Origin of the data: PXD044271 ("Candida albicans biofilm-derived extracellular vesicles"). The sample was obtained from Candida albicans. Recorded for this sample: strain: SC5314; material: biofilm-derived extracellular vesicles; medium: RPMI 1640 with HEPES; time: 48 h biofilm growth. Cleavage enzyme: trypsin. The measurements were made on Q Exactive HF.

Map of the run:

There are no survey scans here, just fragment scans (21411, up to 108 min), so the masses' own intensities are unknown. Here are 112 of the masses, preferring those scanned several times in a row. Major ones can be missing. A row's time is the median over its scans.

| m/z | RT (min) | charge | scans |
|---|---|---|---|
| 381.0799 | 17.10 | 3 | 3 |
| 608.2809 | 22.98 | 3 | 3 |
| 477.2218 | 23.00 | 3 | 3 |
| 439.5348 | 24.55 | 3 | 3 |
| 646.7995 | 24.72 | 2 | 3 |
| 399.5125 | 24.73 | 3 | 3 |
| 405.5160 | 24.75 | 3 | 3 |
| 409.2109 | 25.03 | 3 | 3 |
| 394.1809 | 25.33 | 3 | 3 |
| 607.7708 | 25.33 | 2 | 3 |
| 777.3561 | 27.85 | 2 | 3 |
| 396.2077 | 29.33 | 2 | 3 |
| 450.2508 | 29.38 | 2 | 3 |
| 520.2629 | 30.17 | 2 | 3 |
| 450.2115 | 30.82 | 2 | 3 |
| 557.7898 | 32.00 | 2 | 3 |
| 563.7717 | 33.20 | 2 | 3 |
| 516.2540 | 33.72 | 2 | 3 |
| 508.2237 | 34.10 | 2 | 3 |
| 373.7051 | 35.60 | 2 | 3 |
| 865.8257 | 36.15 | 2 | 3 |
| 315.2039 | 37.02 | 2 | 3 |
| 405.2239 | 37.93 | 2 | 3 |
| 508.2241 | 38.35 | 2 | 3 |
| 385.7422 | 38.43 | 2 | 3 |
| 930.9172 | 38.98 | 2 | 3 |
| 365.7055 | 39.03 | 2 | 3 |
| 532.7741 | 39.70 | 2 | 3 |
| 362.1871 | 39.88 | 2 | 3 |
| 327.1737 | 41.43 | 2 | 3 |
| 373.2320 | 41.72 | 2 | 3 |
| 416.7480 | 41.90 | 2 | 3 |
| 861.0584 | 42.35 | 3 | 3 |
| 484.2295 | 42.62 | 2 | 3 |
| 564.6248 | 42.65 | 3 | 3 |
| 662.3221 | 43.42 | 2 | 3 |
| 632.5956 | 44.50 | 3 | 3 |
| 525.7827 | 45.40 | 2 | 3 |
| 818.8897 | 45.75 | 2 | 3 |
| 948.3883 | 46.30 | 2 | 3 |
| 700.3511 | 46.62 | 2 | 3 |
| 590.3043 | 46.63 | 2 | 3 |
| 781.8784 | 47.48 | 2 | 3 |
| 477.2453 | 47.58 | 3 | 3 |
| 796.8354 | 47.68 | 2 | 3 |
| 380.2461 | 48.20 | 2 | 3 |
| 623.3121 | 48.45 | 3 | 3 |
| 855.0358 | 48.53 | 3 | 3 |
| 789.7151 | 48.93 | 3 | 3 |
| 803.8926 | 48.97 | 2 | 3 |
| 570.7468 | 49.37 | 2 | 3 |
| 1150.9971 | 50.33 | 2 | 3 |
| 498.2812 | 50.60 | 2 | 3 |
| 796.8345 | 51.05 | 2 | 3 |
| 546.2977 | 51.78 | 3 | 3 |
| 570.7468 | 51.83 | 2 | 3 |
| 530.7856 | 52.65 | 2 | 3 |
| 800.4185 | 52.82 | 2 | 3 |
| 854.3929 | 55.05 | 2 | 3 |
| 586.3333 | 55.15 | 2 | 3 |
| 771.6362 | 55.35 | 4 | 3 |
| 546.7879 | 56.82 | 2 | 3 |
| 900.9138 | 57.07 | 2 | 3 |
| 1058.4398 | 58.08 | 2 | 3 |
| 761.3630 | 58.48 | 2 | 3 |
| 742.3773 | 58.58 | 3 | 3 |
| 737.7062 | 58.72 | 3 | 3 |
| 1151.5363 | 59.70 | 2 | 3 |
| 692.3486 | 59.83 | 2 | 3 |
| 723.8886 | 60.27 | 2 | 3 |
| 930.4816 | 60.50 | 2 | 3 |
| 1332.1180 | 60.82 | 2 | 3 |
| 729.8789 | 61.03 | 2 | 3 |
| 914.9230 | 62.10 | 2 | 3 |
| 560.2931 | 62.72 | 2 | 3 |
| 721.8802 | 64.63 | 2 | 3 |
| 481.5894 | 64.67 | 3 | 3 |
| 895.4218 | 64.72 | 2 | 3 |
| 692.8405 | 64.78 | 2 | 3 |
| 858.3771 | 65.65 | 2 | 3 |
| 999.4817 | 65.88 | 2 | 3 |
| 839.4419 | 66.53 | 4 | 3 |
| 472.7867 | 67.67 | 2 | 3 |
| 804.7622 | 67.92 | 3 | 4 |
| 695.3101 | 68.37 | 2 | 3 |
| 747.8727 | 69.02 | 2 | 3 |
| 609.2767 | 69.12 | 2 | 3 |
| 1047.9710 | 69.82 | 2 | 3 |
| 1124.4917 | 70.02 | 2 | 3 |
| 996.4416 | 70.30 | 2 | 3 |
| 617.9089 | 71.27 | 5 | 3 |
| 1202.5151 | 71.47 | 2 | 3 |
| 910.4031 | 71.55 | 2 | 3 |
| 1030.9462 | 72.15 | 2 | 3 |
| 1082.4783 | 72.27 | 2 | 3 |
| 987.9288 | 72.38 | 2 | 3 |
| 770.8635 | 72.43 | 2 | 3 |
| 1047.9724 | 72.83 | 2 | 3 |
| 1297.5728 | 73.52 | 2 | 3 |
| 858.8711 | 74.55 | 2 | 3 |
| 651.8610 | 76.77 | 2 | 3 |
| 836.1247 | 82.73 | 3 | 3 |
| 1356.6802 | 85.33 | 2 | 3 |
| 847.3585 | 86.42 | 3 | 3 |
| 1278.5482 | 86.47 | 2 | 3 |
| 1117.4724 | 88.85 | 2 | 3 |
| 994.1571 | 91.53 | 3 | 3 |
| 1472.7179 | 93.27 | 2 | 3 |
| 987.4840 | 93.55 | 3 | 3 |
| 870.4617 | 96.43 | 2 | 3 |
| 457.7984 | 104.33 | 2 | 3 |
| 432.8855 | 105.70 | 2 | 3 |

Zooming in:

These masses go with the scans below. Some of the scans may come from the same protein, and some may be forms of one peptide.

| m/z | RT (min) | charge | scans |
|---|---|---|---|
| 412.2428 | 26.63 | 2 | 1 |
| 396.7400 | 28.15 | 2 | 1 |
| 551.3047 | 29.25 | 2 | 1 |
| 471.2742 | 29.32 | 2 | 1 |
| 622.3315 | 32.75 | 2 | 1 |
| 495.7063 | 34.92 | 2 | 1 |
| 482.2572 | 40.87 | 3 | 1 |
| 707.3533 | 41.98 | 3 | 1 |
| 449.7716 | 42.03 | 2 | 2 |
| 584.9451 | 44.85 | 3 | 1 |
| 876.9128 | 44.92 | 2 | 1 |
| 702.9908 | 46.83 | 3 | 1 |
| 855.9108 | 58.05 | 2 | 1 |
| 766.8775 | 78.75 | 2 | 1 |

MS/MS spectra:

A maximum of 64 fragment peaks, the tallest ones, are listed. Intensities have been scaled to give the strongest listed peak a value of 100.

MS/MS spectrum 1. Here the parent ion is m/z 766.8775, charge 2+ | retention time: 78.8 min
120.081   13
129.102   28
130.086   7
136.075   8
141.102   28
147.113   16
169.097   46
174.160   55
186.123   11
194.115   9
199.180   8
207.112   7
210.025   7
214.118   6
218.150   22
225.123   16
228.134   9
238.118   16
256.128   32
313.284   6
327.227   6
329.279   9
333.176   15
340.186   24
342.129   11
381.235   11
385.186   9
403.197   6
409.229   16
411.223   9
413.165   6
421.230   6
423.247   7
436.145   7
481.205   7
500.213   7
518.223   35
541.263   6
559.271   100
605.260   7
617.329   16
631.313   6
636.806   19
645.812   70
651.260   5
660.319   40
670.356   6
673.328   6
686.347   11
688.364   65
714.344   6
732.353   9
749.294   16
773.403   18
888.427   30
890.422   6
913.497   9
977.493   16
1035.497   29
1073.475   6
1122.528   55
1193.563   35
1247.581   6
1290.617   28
Explained peaks: 147.11 (y1 +K), 218.15 (y2 +A), 333.18 (y3 +D), 559.27 (y5 +PE), 660.32 (y6 +T), 773.40 (y7 +L), 888.43 (y8 +D), 1035.50 (y9 +F), 1122.53 (y10 +S), 1193.56 (y11 +A), 1290.62 (y12 +P), 645.81 (y12^2), 340.19 (b3 +(ac)-SLP), 411.22 (b4 +A), 129.10 (y1-H2O), 130.09 (y1-NH3), 541.26 (y5-H2O), 636.81 (y12-H2O^2), 225.12 (b2-H2O), 141.10 (internal PA-CO), 169.10 (internal PA), 238.12 (internal PAS-H2O), 256.13 (internal PAS), 342.13 (internal PED), 403.20 (internal PASF), 413.17 (internal PEDA), 518.22 (internal PASFD), 120.08 (immonium F)
Rank 1: (ac)-SLPASFDLTPEDAK
Certainty: high
Alternative assignments: none found
From: Small ribosomal subunit protein uS2 (RPS0, O42817)

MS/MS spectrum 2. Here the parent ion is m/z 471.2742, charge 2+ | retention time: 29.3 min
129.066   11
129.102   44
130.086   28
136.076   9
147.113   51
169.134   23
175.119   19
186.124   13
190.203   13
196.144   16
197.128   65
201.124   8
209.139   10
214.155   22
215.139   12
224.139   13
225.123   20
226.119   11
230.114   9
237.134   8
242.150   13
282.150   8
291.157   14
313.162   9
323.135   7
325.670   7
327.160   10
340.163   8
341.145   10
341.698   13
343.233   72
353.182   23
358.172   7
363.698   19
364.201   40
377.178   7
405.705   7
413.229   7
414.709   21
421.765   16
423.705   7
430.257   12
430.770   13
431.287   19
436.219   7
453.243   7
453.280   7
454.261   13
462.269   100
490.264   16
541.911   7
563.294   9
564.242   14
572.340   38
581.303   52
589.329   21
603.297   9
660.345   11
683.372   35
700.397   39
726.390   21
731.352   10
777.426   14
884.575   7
Explained peaks: 147.11 (y1 +K), 343.23 (y3 +PV), 572.34 (y5 +TQ), 700.40 (y6 +Q), 242.15 (b2 +QL), 129.10 (y1-H2O), 130.09 (y1-NH3), 453.28 (y4-H2O), 454.26 (y4-NH3), 683.37 (y6-NH3), 341.70 (y6-H2O^2), 224.14 (b2-H2O), 225.12 (b2-NH3), 353.18 (b3-NH3), 453.24 (b4-H2O), 581.30 (b5-H2O), 777.43 (b7-H2O), 214.16 (a2), 462.27 (precursor-H2O^2), 169.13 (internal PV-CO), 197.13 (internal PV), 226.12 (internal QP), 230.11 (internal QT), 340.16 (internal QTQ-H2O), 358.17 (internal QTQ)
Rank 1: QLQTQPVK
Certainty: medium
Alternative assignments: none found
From: Uncharacterized protein (CAALFM_C700350CA, A0A1D8PQJ8), if the peptide is right

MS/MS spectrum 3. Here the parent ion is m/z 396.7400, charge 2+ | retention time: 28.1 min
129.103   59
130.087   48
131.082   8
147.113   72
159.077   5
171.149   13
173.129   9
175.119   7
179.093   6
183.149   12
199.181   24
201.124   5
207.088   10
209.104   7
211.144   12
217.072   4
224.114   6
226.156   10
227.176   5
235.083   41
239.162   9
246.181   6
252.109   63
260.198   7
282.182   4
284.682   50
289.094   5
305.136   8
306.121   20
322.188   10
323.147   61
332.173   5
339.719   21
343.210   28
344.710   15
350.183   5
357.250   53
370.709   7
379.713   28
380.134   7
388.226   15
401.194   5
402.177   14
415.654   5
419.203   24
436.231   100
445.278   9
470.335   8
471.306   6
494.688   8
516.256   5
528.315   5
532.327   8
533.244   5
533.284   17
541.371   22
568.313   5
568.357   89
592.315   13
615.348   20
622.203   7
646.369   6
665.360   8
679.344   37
Explained peaks: 147.11 (y1 +K), 260.20 (y2 +I), 357.25 (y3 +P), 470.34 (y4 +I), 541.37 (y5 +A), 339.72 (y6^2 +H), 252.11 (b2 +NH), 323.15 (b3 +A), 436.23 (b4 +I), 533.28 (b5 +P), 646.37 (b6 +I), 129.10 (y1-H2O), 130.09 (y1-NH3), 235.08 (b2-NH3), 305.14 (b3-H2O), 306.12 (b3-NH3), 419.20 (b4-NH3), 516.26 (b5-NH3), 224.11 (a2), 388.23 (precursor-NH3^2), 183.15 (internal IP-CO), 209.10 (internal HA), 211.14 (internal IP), 282.18 (internal AIP), 322.19 (internal HAI)
Rank 1: NHAIPIK
Certainty: high
Alternative assignments: none found
From: Ldg3p (LDG3, A0A1D8PR06)

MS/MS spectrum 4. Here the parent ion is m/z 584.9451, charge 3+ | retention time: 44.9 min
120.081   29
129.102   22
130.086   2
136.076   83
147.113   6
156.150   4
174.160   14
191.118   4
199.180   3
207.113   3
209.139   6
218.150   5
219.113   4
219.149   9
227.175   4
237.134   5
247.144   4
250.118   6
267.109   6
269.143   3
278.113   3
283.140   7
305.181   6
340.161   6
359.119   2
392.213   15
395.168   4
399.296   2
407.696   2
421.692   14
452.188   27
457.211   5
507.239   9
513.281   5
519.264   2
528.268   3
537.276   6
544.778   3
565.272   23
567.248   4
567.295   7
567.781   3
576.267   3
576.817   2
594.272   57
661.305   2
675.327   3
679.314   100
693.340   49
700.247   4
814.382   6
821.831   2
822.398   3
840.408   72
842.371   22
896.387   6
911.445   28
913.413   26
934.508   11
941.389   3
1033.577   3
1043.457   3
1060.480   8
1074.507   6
Explained peaks: 147.11 (y1 +K), 218.15 (y2 +A), 305.18 (y3 +S), 392.21 (y4 +S), 507.24 (y5 +D), 594.27 (y6 +S), 693.34 (y7 +V), 840.41 (y8 +F), 911.45 (y9 +A), 1074.51 (y10 +Y), 267.11 (b2 +HE), 395.17 (b4 +GA), 452.19 (b5 +G), 565.27 (b6 +I), 283.14 (b6^2), 679.31 (b7 +N), 340.16 (b7^2), 842.37 (b8 +Y), 421.69 (b8^2), 913.41 (b9 +A), 457.21 (b9^2), 1060.48 (b10 +F), 129.10 (y1-H2O), 130.09 (y1-NH3), 576.27 (y6-H2O), 675.33 (y7-H2O), 822.40 (y8-H2O), 661.31 (b7-H2O), 896.39 (b9-NH3), 1043.46 (b10-NH3), 537.28 (a6), 814.38 (a8), 191.12 (internal AF-CO), 219.11 (internal AF), 219.15 (internal FV-CO), 247.14 (internal FV), 250.12 (internal NY-CO), 278.11 (internal NY), 120.08 (immonium F), 136.08 (immonium Y)
Rank 1: HEGAGINYAFVSDSSAK
Certainty: high
Alternative assignments: none found
From: Ldg3p (LDG3, A0A1D8PR06)

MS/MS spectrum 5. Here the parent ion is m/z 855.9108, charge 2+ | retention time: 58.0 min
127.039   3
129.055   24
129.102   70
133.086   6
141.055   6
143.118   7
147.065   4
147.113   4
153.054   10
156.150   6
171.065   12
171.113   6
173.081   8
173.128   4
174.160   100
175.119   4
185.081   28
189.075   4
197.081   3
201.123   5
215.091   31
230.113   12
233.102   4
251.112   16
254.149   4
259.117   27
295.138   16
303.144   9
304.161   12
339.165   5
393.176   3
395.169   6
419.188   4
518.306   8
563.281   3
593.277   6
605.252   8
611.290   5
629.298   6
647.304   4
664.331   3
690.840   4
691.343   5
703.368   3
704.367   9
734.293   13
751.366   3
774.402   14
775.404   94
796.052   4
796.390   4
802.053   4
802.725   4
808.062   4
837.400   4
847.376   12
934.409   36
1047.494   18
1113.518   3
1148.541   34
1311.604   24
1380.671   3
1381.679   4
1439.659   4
Explained peaks: 175.12 (y1 +R), 304.16 (y2 +E), 419.19 (y3 +D), 605.25 (y5 +AD), 734.29 (y6 +E), 847.38 (y7 +I), 934.41 (y8 +S), 1047.49 (y9 +L), 1148.54 (y10 +T), 1311.60 (y11 +Y), 1439.66 (y12 +Q), 171.11 (b2 +GI), 563.28 (b5 +TQY), 664.33 (b6 +T), 254.15 (b3-H2O), 647.30 (b6-NH3), 143.12 (a2), 393.18 (internal TQY)
Rank 1: GITQYTLSIEADDER
Certainty: high
Alternative assignments: none found
From: Ldg3p (LDG3, A0A1D8PR06)

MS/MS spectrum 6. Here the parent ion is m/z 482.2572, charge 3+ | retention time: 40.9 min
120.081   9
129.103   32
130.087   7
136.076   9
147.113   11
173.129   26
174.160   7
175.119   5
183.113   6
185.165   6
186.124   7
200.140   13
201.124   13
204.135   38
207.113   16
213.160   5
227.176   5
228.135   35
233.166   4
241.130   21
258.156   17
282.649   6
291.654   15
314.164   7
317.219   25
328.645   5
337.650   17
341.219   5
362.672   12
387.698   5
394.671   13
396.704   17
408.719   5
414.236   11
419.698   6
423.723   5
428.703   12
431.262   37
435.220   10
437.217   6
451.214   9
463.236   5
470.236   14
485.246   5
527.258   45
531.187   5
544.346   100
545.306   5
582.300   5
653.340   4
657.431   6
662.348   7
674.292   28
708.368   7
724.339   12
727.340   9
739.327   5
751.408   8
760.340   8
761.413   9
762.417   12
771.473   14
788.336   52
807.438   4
Explained peaks: 147.11 (y1 +K), 204.14 (y2 +G), 317.22 (y3 +I), 431.26 (y4 +N), 544.35 (y5 +I), 657.43 (y6 +I), 771.47 (y7 +N), 258.16 (b2 +TR), 470.24 (b4 +PD), 527.26 (b5 +G), 674.29 (b6 +M(ox)), 337.65 (b6^2), 788.34 (b7 +N), 394.67 (b7^2), 451.21 (b8^2 +I), 129.10 (y1-H2O), 130.09 (y1-NH3), 186.12 (y2-H2O), 414.24 (y4-NH3), 241.13 (b2-NH3), 328.65 (b6-H2O^2), 724.34 (b7-CH4SO), 760.34 (a7), 200.14 (internal NI-CO), 227.18 (internal II), 228.14 (internal NI), 341.22 (internal NII), 531.19 (internal PDGM(ox)N)
Rank 1: TRPDGM(ox)NIINIGK
Certainty: high
Alternative assignments: none found
From: Small ribosomal subunit protein uS2 (RPS0, O42817)

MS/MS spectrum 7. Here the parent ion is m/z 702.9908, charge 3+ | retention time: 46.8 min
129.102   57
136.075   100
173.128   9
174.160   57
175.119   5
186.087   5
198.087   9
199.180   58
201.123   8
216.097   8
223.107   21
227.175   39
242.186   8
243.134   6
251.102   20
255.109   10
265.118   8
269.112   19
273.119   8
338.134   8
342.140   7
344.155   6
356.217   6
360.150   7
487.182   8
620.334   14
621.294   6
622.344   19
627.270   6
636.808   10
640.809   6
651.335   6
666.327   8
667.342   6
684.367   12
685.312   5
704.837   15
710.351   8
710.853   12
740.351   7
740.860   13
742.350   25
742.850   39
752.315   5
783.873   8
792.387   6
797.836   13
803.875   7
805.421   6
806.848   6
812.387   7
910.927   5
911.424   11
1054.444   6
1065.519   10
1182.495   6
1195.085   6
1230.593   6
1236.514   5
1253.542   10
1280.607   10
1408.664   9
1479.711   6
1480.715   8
Explained peaks: 269.11 (y2 +YS), 227.18 (b2 +LL), 356.22 (b3 +E), 1065.52 (b10), 1280.61 (b12 +SQ), 640.81 (b12^2), 1408.66 (b13 +Q), 704.84 (b13^2), 1479.71 (b14 +A), 740.35 (b14^2), 783.87 (b15^2 +S), 812.39 (b16^2 +G), 251.10 (y2-H2O), 338.13 (y3-H2O), 803.88 (b16-NH3^2), 910.93 (b18-H2O^2), 199.18 (a2), 173.13 (internal LS-CO), 186.09 (internal GQ), 198.09 (internal SQ-H2O), 201.12 (internal LS), 216.10 (internal SQ), 243.13 (internal LE), 255.11 (internal SGQ-H2O), 273.12 (internal SGQ), 344.16 (internal SQQ), 360.15 (internal SGQS), 136.08 (immonium Y), 911.42 (b18-H2O^2 isotope), 1480.72 (b14 isotope)
Rank 1: LLEGEDAHLSSQQASGQSYS
Certainty: fairly high
Alternative assignments: none found
From: Keratin, type I cytoskeletal 16 (KRT16, P08779, Homo sapiens) (or a close relative), a common contaminant

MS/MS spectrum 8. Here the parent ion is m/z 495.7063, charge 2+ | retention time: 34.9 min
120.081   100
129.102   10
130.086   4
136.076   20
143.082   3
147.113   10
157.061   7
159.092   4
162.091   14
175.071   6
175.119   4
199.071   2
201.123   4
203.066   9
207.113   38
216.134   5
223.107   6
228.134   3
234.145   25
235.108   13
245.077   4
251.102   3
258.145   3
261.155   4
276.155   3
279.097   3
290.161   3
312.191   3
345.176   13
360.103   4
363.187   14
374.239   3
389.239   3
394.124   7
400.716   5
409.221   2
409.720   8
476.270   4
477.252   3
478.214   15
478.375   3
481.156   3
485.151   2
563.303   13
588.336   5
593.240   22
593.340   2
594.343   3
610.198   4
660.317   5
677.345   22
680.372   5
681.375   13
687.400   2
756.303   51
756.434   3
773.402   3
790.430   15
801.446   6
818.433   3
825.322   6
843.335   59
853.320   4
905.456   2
Explained peaks: 147.11 (y1 +K), 234.15 (y2 +S), 363.19 (y3 +E), 478.21 (y4 +D), 593.24 (y5 +D), 756.30 (y6 +Y), 843.34 (y7 +S), 235.11 (b2 +FS), 129.10 (y1-H2O), 130.09 (y1-NH3), 216.13 (y2-H2O), 345.18 (y3-H2O), 825.32 (y7-H2O), 207.11 (a2), 223.11 (internal SY-CO), 245.08 (internal DE), 251.10 (internal SY), 279.10 (internal YD), 360.10 (internal DDE), 394.12 (internal YDD), 481.16 (internal SYDD), 120.08 (immonium F), 136.08 (immonium Y)
Rank 1: FSYDDESK
Certainty: high
Alternative assignments: none found
From: Ldg3p (LDG3, A0A1D8PR06)

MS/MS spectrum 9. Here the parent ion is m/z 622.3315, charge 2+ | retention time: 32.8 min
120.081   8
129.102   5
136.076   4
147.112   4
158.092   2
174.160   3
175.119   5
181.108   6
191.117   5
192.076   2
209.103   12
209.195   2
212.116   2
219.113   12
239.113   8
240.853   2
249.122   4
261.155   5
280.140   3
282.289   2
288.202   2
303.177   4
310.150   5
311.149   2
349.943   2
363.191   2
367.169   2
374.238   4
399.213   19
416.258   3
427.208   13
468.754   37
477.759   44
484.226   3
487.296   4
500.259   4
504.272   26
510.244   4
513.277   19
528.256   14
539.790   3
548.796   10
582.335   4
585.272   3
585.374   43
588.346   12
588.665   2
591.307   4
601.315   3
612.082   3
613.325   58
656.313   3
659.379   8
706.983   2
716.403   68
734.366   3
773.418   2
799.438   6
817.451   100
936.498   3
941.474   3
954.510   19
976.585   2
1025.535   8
Explained peaks: 175.12 (y1 +R), 303.18 (y3 +AG), 416.26 (y4 +I), 487.30 (y5 +A), 588.35 (y6 +T), 659.38 (y7 +A), 716.40 (y8 +G), 817.45 (y9 +T), 954.51 (y10 +H), 477.76 (y10^2), 513.28 (y11^2 +A), 548.80 (y12^2 +A), 219.11 (b2 +FA), 427.21 (b4 +AH), 528.26 (b5 +T), 585.27 (b6 +G), 656.31 (b7 +A), 941.47 (b10 +TAI), 158.09 (y1-NH3), 799.44 (y9-H2O), 936.50 (y10-H2O), 468.75 (y10-H2O^2), 504.27 (y11-H2O^2), 539.79 (y12-H2O^2), 510.24 (b5-H2O), 191.12 (a2), 399.21 (a4), 500.26 (a5), 613.33 (precursor-H2O^2), 181.11 (internal AH-CO), 209.10 (internal AH), 239.11 (internal HT), 280.14 (internal AAH), 310.15 (internal AHT), 367.17 (internal AHTG), 120.08 (immonium F)
Rank 1: FAAHTGATAIAGR
Certainty: high
Alternative assignments: none found
From: Small ribosomal subunit protein uS2 (RPS0, O42817)

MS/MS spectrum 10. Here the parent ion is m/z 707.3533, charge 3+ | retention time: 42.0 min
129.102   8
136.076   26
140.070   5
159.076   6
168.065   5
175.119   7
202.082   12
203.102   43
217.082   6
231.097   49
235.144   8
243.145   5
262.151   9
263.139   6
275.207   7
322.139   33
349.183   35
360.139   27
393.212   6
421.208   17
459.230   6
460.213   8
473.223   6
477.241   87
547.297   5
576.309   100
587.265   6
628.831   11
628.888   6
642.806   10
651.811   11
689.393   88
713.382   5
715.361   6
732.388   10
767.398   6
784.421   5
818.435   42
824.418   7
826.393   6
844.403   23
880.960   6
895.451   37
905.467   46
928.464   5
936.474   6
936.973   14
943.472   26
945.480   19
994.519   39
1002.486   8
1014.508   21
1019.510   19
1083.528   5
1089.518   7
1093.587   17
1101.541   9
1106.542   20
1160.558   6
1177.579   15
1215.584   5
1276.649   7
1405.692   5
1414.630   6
Explained peaks: 175.12 (y1 +R), 262.15 (y2 +S), 349.18 (y3 +S), 477.24 (y4 +Q), 576.31 (y5 +V), 689.39 (y6 +L), 818.44 (y7 +E), 905.47 (y8 +S), 1019.51 (y9 +N), 1106.54 (y10 +S), 1177.58 (y11 +A), 1276.65 (y12 +V), 1405.69 (y13 +E), 767.40 (y14^2 +K), 824.42 (y15^2 +N), 880.96 (y16^2 +L), 945.48 (y17^2 +E), 231.10 (b2 +TE), 360.14 (b3 +E), 473.22 (b4 +L), 587.27 (b5 +N), 715.36 (b6 +K), 844.40 (b7 +E), 943.47 (b8 +V), 1014.51 (b9 +A), 1101.54 (b10 +S), 1215.58 (b11 +N), 651.81 (b12^2 +S), 459.23 (y4-H2O), 460.21 (y4-NH3), 1002.49 (y9-NH3), 1089.52 (y10-NH3), 1160.56 (y11-NH3), 936.47 (y17-H2O^2), 936.97 (y17-NH3^2), 826.39 (b7-H2O), 1083.53 (b10-H2O), 642.81 (b12-H2O^2), 1414.63 (b13-NH3), 203.10 (a2), 202.08 (internal SN), 217.08 (internal SE), 243.15 (internal NK)
Rank 1: TEELNKEVASNSELVQSSR
Certainty: high
Alternative assignments: none found
From: Keratin, type I cytoskeletal 16 (KRT16, P08779, Homo sapiens) (or a close relative), a common contaminant
Apparently also in the isolation window: SAYVVYNLDDKK, charge 2, m/z 707.86; its peaks: 159.08 (b2), 275.21 (y2), 322.14 (b3), 421.21 (b4), 732.39 (y6), 895.45 (y7), 994.52 (y8), 1093.59 (y9)

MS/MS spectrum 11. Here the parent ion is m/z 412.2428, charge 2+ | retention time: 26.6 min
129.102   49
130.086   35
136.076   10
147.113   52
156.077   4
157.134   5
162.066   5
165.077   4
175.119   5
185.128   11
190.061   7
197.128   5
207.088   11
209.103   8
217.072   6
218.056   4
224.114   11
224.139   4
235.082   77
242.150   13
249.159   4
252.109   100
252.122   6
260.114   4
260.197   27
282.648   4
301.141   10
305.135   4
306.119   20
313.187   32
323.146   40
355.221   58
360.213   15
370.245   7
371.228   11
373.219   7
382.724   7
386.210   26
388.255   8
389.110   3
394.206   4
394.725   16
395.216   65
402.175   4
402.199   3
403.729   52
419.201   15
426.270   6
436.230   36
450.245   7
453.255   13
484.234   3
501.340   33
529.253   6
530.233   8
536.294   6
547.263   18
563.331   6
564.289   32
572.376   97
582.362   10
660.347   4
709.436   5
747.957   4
Explained peaks: 147.11 (y1 +K), 260.20 (y2 +I), 388.26 (y3 +Q), 501.34 (y4 +I), 572.38 (y5 +A), 709.44 (y6 +H), 355.22 (y6^2), 252.11 (b2 +NH), 323.15 (b3 +A), 436.23 (b4 +I), 564.29 (b5 +Q), 282.65 (b5^2), 129.10 (y1-H2O), 130.09 (y1-NH3), 370.25 (y3-H2O), 371.23 (y3-NH3), 235.08 (b2-NH3), 305.14 (b3-H2O), 306.12 (b3-NH3), 419.20 (b4-NH3), 547.26 (b5-NH3), 660.35 (b6-NH3), 224.11 (a2), 536.29 (a5), 403.73 (precursor-NH3^2), 157.13 (internal AI-CO), 185.13 (internal AI), 209.10 (internal HA), 242.15 (internal IQ), 313.19 (internal AIQ), 426.27 (internal AIQI), 450.25 (internal HAIQ)
Rank 1: NHAIQIK
Certainty: high
Alternative assignments: none found
From: a variant or close relative of Ldg3p (LDG3, A0A1D8PR06)

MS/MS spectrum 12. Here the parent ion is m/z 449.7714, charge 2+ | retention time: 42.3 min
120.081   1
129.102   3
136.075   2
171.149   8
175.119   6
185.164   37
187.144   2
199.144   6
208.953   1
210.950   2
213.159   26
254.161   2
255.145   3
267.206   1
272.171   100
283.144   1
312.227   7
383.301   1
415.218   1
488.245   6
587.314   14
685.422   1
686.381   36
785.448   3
Explained peaks: 175.12 (y1 +R), 272.17 (y2 +P), 488.25 (y4 +TD), 587.31 (y5 +V), 686.38 (y6 +V), 785.45 (y7 +V), 213.16 (b2 +LV), 312.23 (b3 +V), 254.16 (y2-H2O), 255.15 (y2-NH3), 185.16 (a2), 171.15 (internal VV-CO), 199.14 (internal VV), 415.22 (internal VVTD)
Rank 1: LVVVTDPR
Certainty: high
Alternative assignments: none found
From: Small ribosomal subunit protein uS2 (RPS0, O42817)

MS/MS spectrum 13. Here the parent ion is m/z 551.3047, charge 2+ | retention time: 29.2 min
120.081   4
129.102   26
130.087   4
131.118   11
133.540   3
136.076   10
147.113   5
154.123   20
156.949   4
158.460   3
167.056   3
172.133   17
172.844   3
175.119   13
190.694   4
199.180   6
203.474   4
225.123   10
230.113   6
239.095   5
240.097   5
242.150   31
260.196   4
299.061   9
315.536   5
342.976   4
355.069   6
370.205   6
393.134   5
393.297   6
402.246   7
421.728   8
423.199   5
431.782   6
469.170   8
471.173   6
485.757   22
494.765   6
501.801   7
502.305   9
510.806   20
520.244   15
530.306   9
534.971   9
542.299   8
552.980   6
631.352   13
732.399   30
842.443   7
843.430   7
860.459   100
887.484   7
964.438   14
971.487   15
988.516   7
Explained peaks: 175.12 (y1 +R), 402.25 (y3 +NL), 530.31 (y4 +Q), 631.35 (y5 +T), 732.40 (y6 +T), 860.46 (y7 +Q), 988.52 (y8 +Q), 494.77 (y8^2), 242.15 (b2 +IQ), 370.21 (b3 +Q), 842.44 (y7-H2O), 843.43 (y7-NH3), 421.73 (y7-H2O^2), 971.49 (y8-NH3), 485.76 (y8-H2O^2), 225.12 (b2-NH3), 542.30 (precursor-H2O^2), 230.11 (internal QT)
Rank 1: IQQTTQNLR
Certainty: high
Alternative assignments: none found
From: 26S proteasome regulatory subunit 8 homolog (RPT6, A0A1D8PI93)

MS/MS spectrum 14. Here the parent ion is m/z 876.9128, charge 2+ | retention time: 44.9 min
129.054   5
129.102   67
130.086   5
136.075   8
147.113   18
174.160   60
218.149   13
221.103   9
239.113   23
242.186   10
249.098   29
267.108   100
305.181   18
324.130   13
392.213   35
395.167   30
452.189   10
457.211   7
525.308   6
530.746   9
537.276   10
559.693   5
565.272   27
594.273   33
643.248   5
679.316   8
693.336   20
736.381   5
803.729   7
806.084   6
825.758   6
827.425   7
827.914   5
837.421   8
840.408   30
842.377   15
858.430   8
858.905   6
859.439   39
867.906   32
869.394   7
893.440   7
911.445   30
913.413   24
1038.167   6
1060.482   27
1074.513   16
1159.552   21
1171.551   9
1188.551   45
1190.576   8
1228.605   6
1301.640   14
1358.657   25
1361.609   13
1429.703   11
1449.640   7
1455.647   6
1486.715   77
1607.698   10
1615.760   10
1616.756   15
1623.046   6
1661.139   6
Same neutral mass as scan 4, in a different charge state and at about the same time. Shared peaks include scan 4's y2, y3, y4, y6, y7, y8, y9 and y10.
Explained peaks: 147.11 (y1 +K), 218.15 (y2 +A), 305.18 (y3 +S), 392.21 (y4 +S), 594.27 (y6 +SD), 693.34 (y7 +V), 840.41 (y8 +F), 911.45 (y9 +A), 1074.51 (y10 +Y), 1188.55 (y11 +N), 1301.64 (y12 +I), 1358.66 (y13 +G), 1429.70 (y14 +A), 1486.72 (y15 +G), 1615.76 (y16 +E), 267.11 (b2 +HE), 324.13 (b3 +G), 395.17 (b4 +A), 452.19 (b5 +G), 565.27 (b6 +I), 679.32 (b7 +N), 842.38 (b8 +Y), 913.41 (b9 +A), 457.21 (b9^2), 1060.48 (b10 +F), 530.75 (b10^2), 1159.55 (b11 +V), 1361.61 (b13 +SD), 129.10 (y1-H2O), 130.09 (y1-NH3), 893.44 (y9-H2O), 249.10 (b2-H2O), 239.11 (a2), 537.28 (a6), 867.91 (precursor-H2O^2), 136.08 (immonium Y), 1616.76 (y16 isotope)
Rank 1: HEGAGINYAFVSDSSAK
Certainty: high
Alternative assignments: none found
From: Ldg3p (LDG3, A0A1D8PR06)

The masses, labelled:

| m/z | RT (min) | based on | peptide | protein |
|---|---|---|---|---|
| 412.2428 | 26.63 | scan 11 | NHAIQIK | a variant or close relative of LDG3 |
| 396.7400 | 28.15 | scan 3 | NHAIPIK | LDG3 |
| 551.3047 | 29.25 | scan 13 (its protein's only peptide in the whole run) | IQQTTQNLR | RPT6 (rests on one peptide) |
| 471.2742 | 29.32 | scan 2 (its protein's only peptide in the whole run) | QLQTQPVK (uncertain) | Uncharacterized protein (A0A1D8PQJ8), if the peptide is right (rests on one peptide) |
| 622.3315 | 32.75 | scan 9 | FAAHTGATAIAGR | RPS0 |
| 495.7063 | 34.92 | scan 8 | FSYDDESK | LDG3 |
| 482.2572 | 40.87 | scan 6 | TRPDGM(ox)NIINIGK | RPS0 |
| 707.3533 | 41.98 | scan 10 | TEELNKEVASNSELVQSSR | KRT16 of Homo sapiens (or a close relative), a contaminant |
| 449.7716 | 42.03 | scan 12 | LVVVTDPR | RPS0 |
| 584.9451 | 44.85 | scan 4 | HEGAGINYAFVSDSSAK | LDG3 |
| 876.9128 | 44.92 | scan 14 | HEGAGINYAFVSDSSAK | LDG3 |
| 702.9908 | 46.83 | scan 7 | LLEGEDAHLSSQQASGQSYS | KRT16 of Homo sapiens (or a close relative), a contaminant |
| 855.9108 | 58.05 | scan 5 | GITQYTLSIEADDER | LDG3 |
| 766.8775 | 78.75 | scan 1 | (ac)-SLPASFDLTPEDAK | RPS0 |

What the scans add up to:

- Scans 1, 6, 9 and 12: 4 peptides of Small ribosomal subunit protein uS2 (RPS0, O42817). These scans cover residues 2-15, 40-52, 89-101 and 120-127 of its 261 residues.
- Scans 3, 4, 5, 8, 11 and 14: 5 peptides of Ldg3p (LDG3, A0A1D8PR06) or of its close relatives.
- Scans 7 and 10: 2 peptides of Keratin, type I cytoskeletal 16 (KRT16, P08779, Homo sapiens), a common contaminant. These scans cover residues 312-330 and 420-439 of its 473 residues.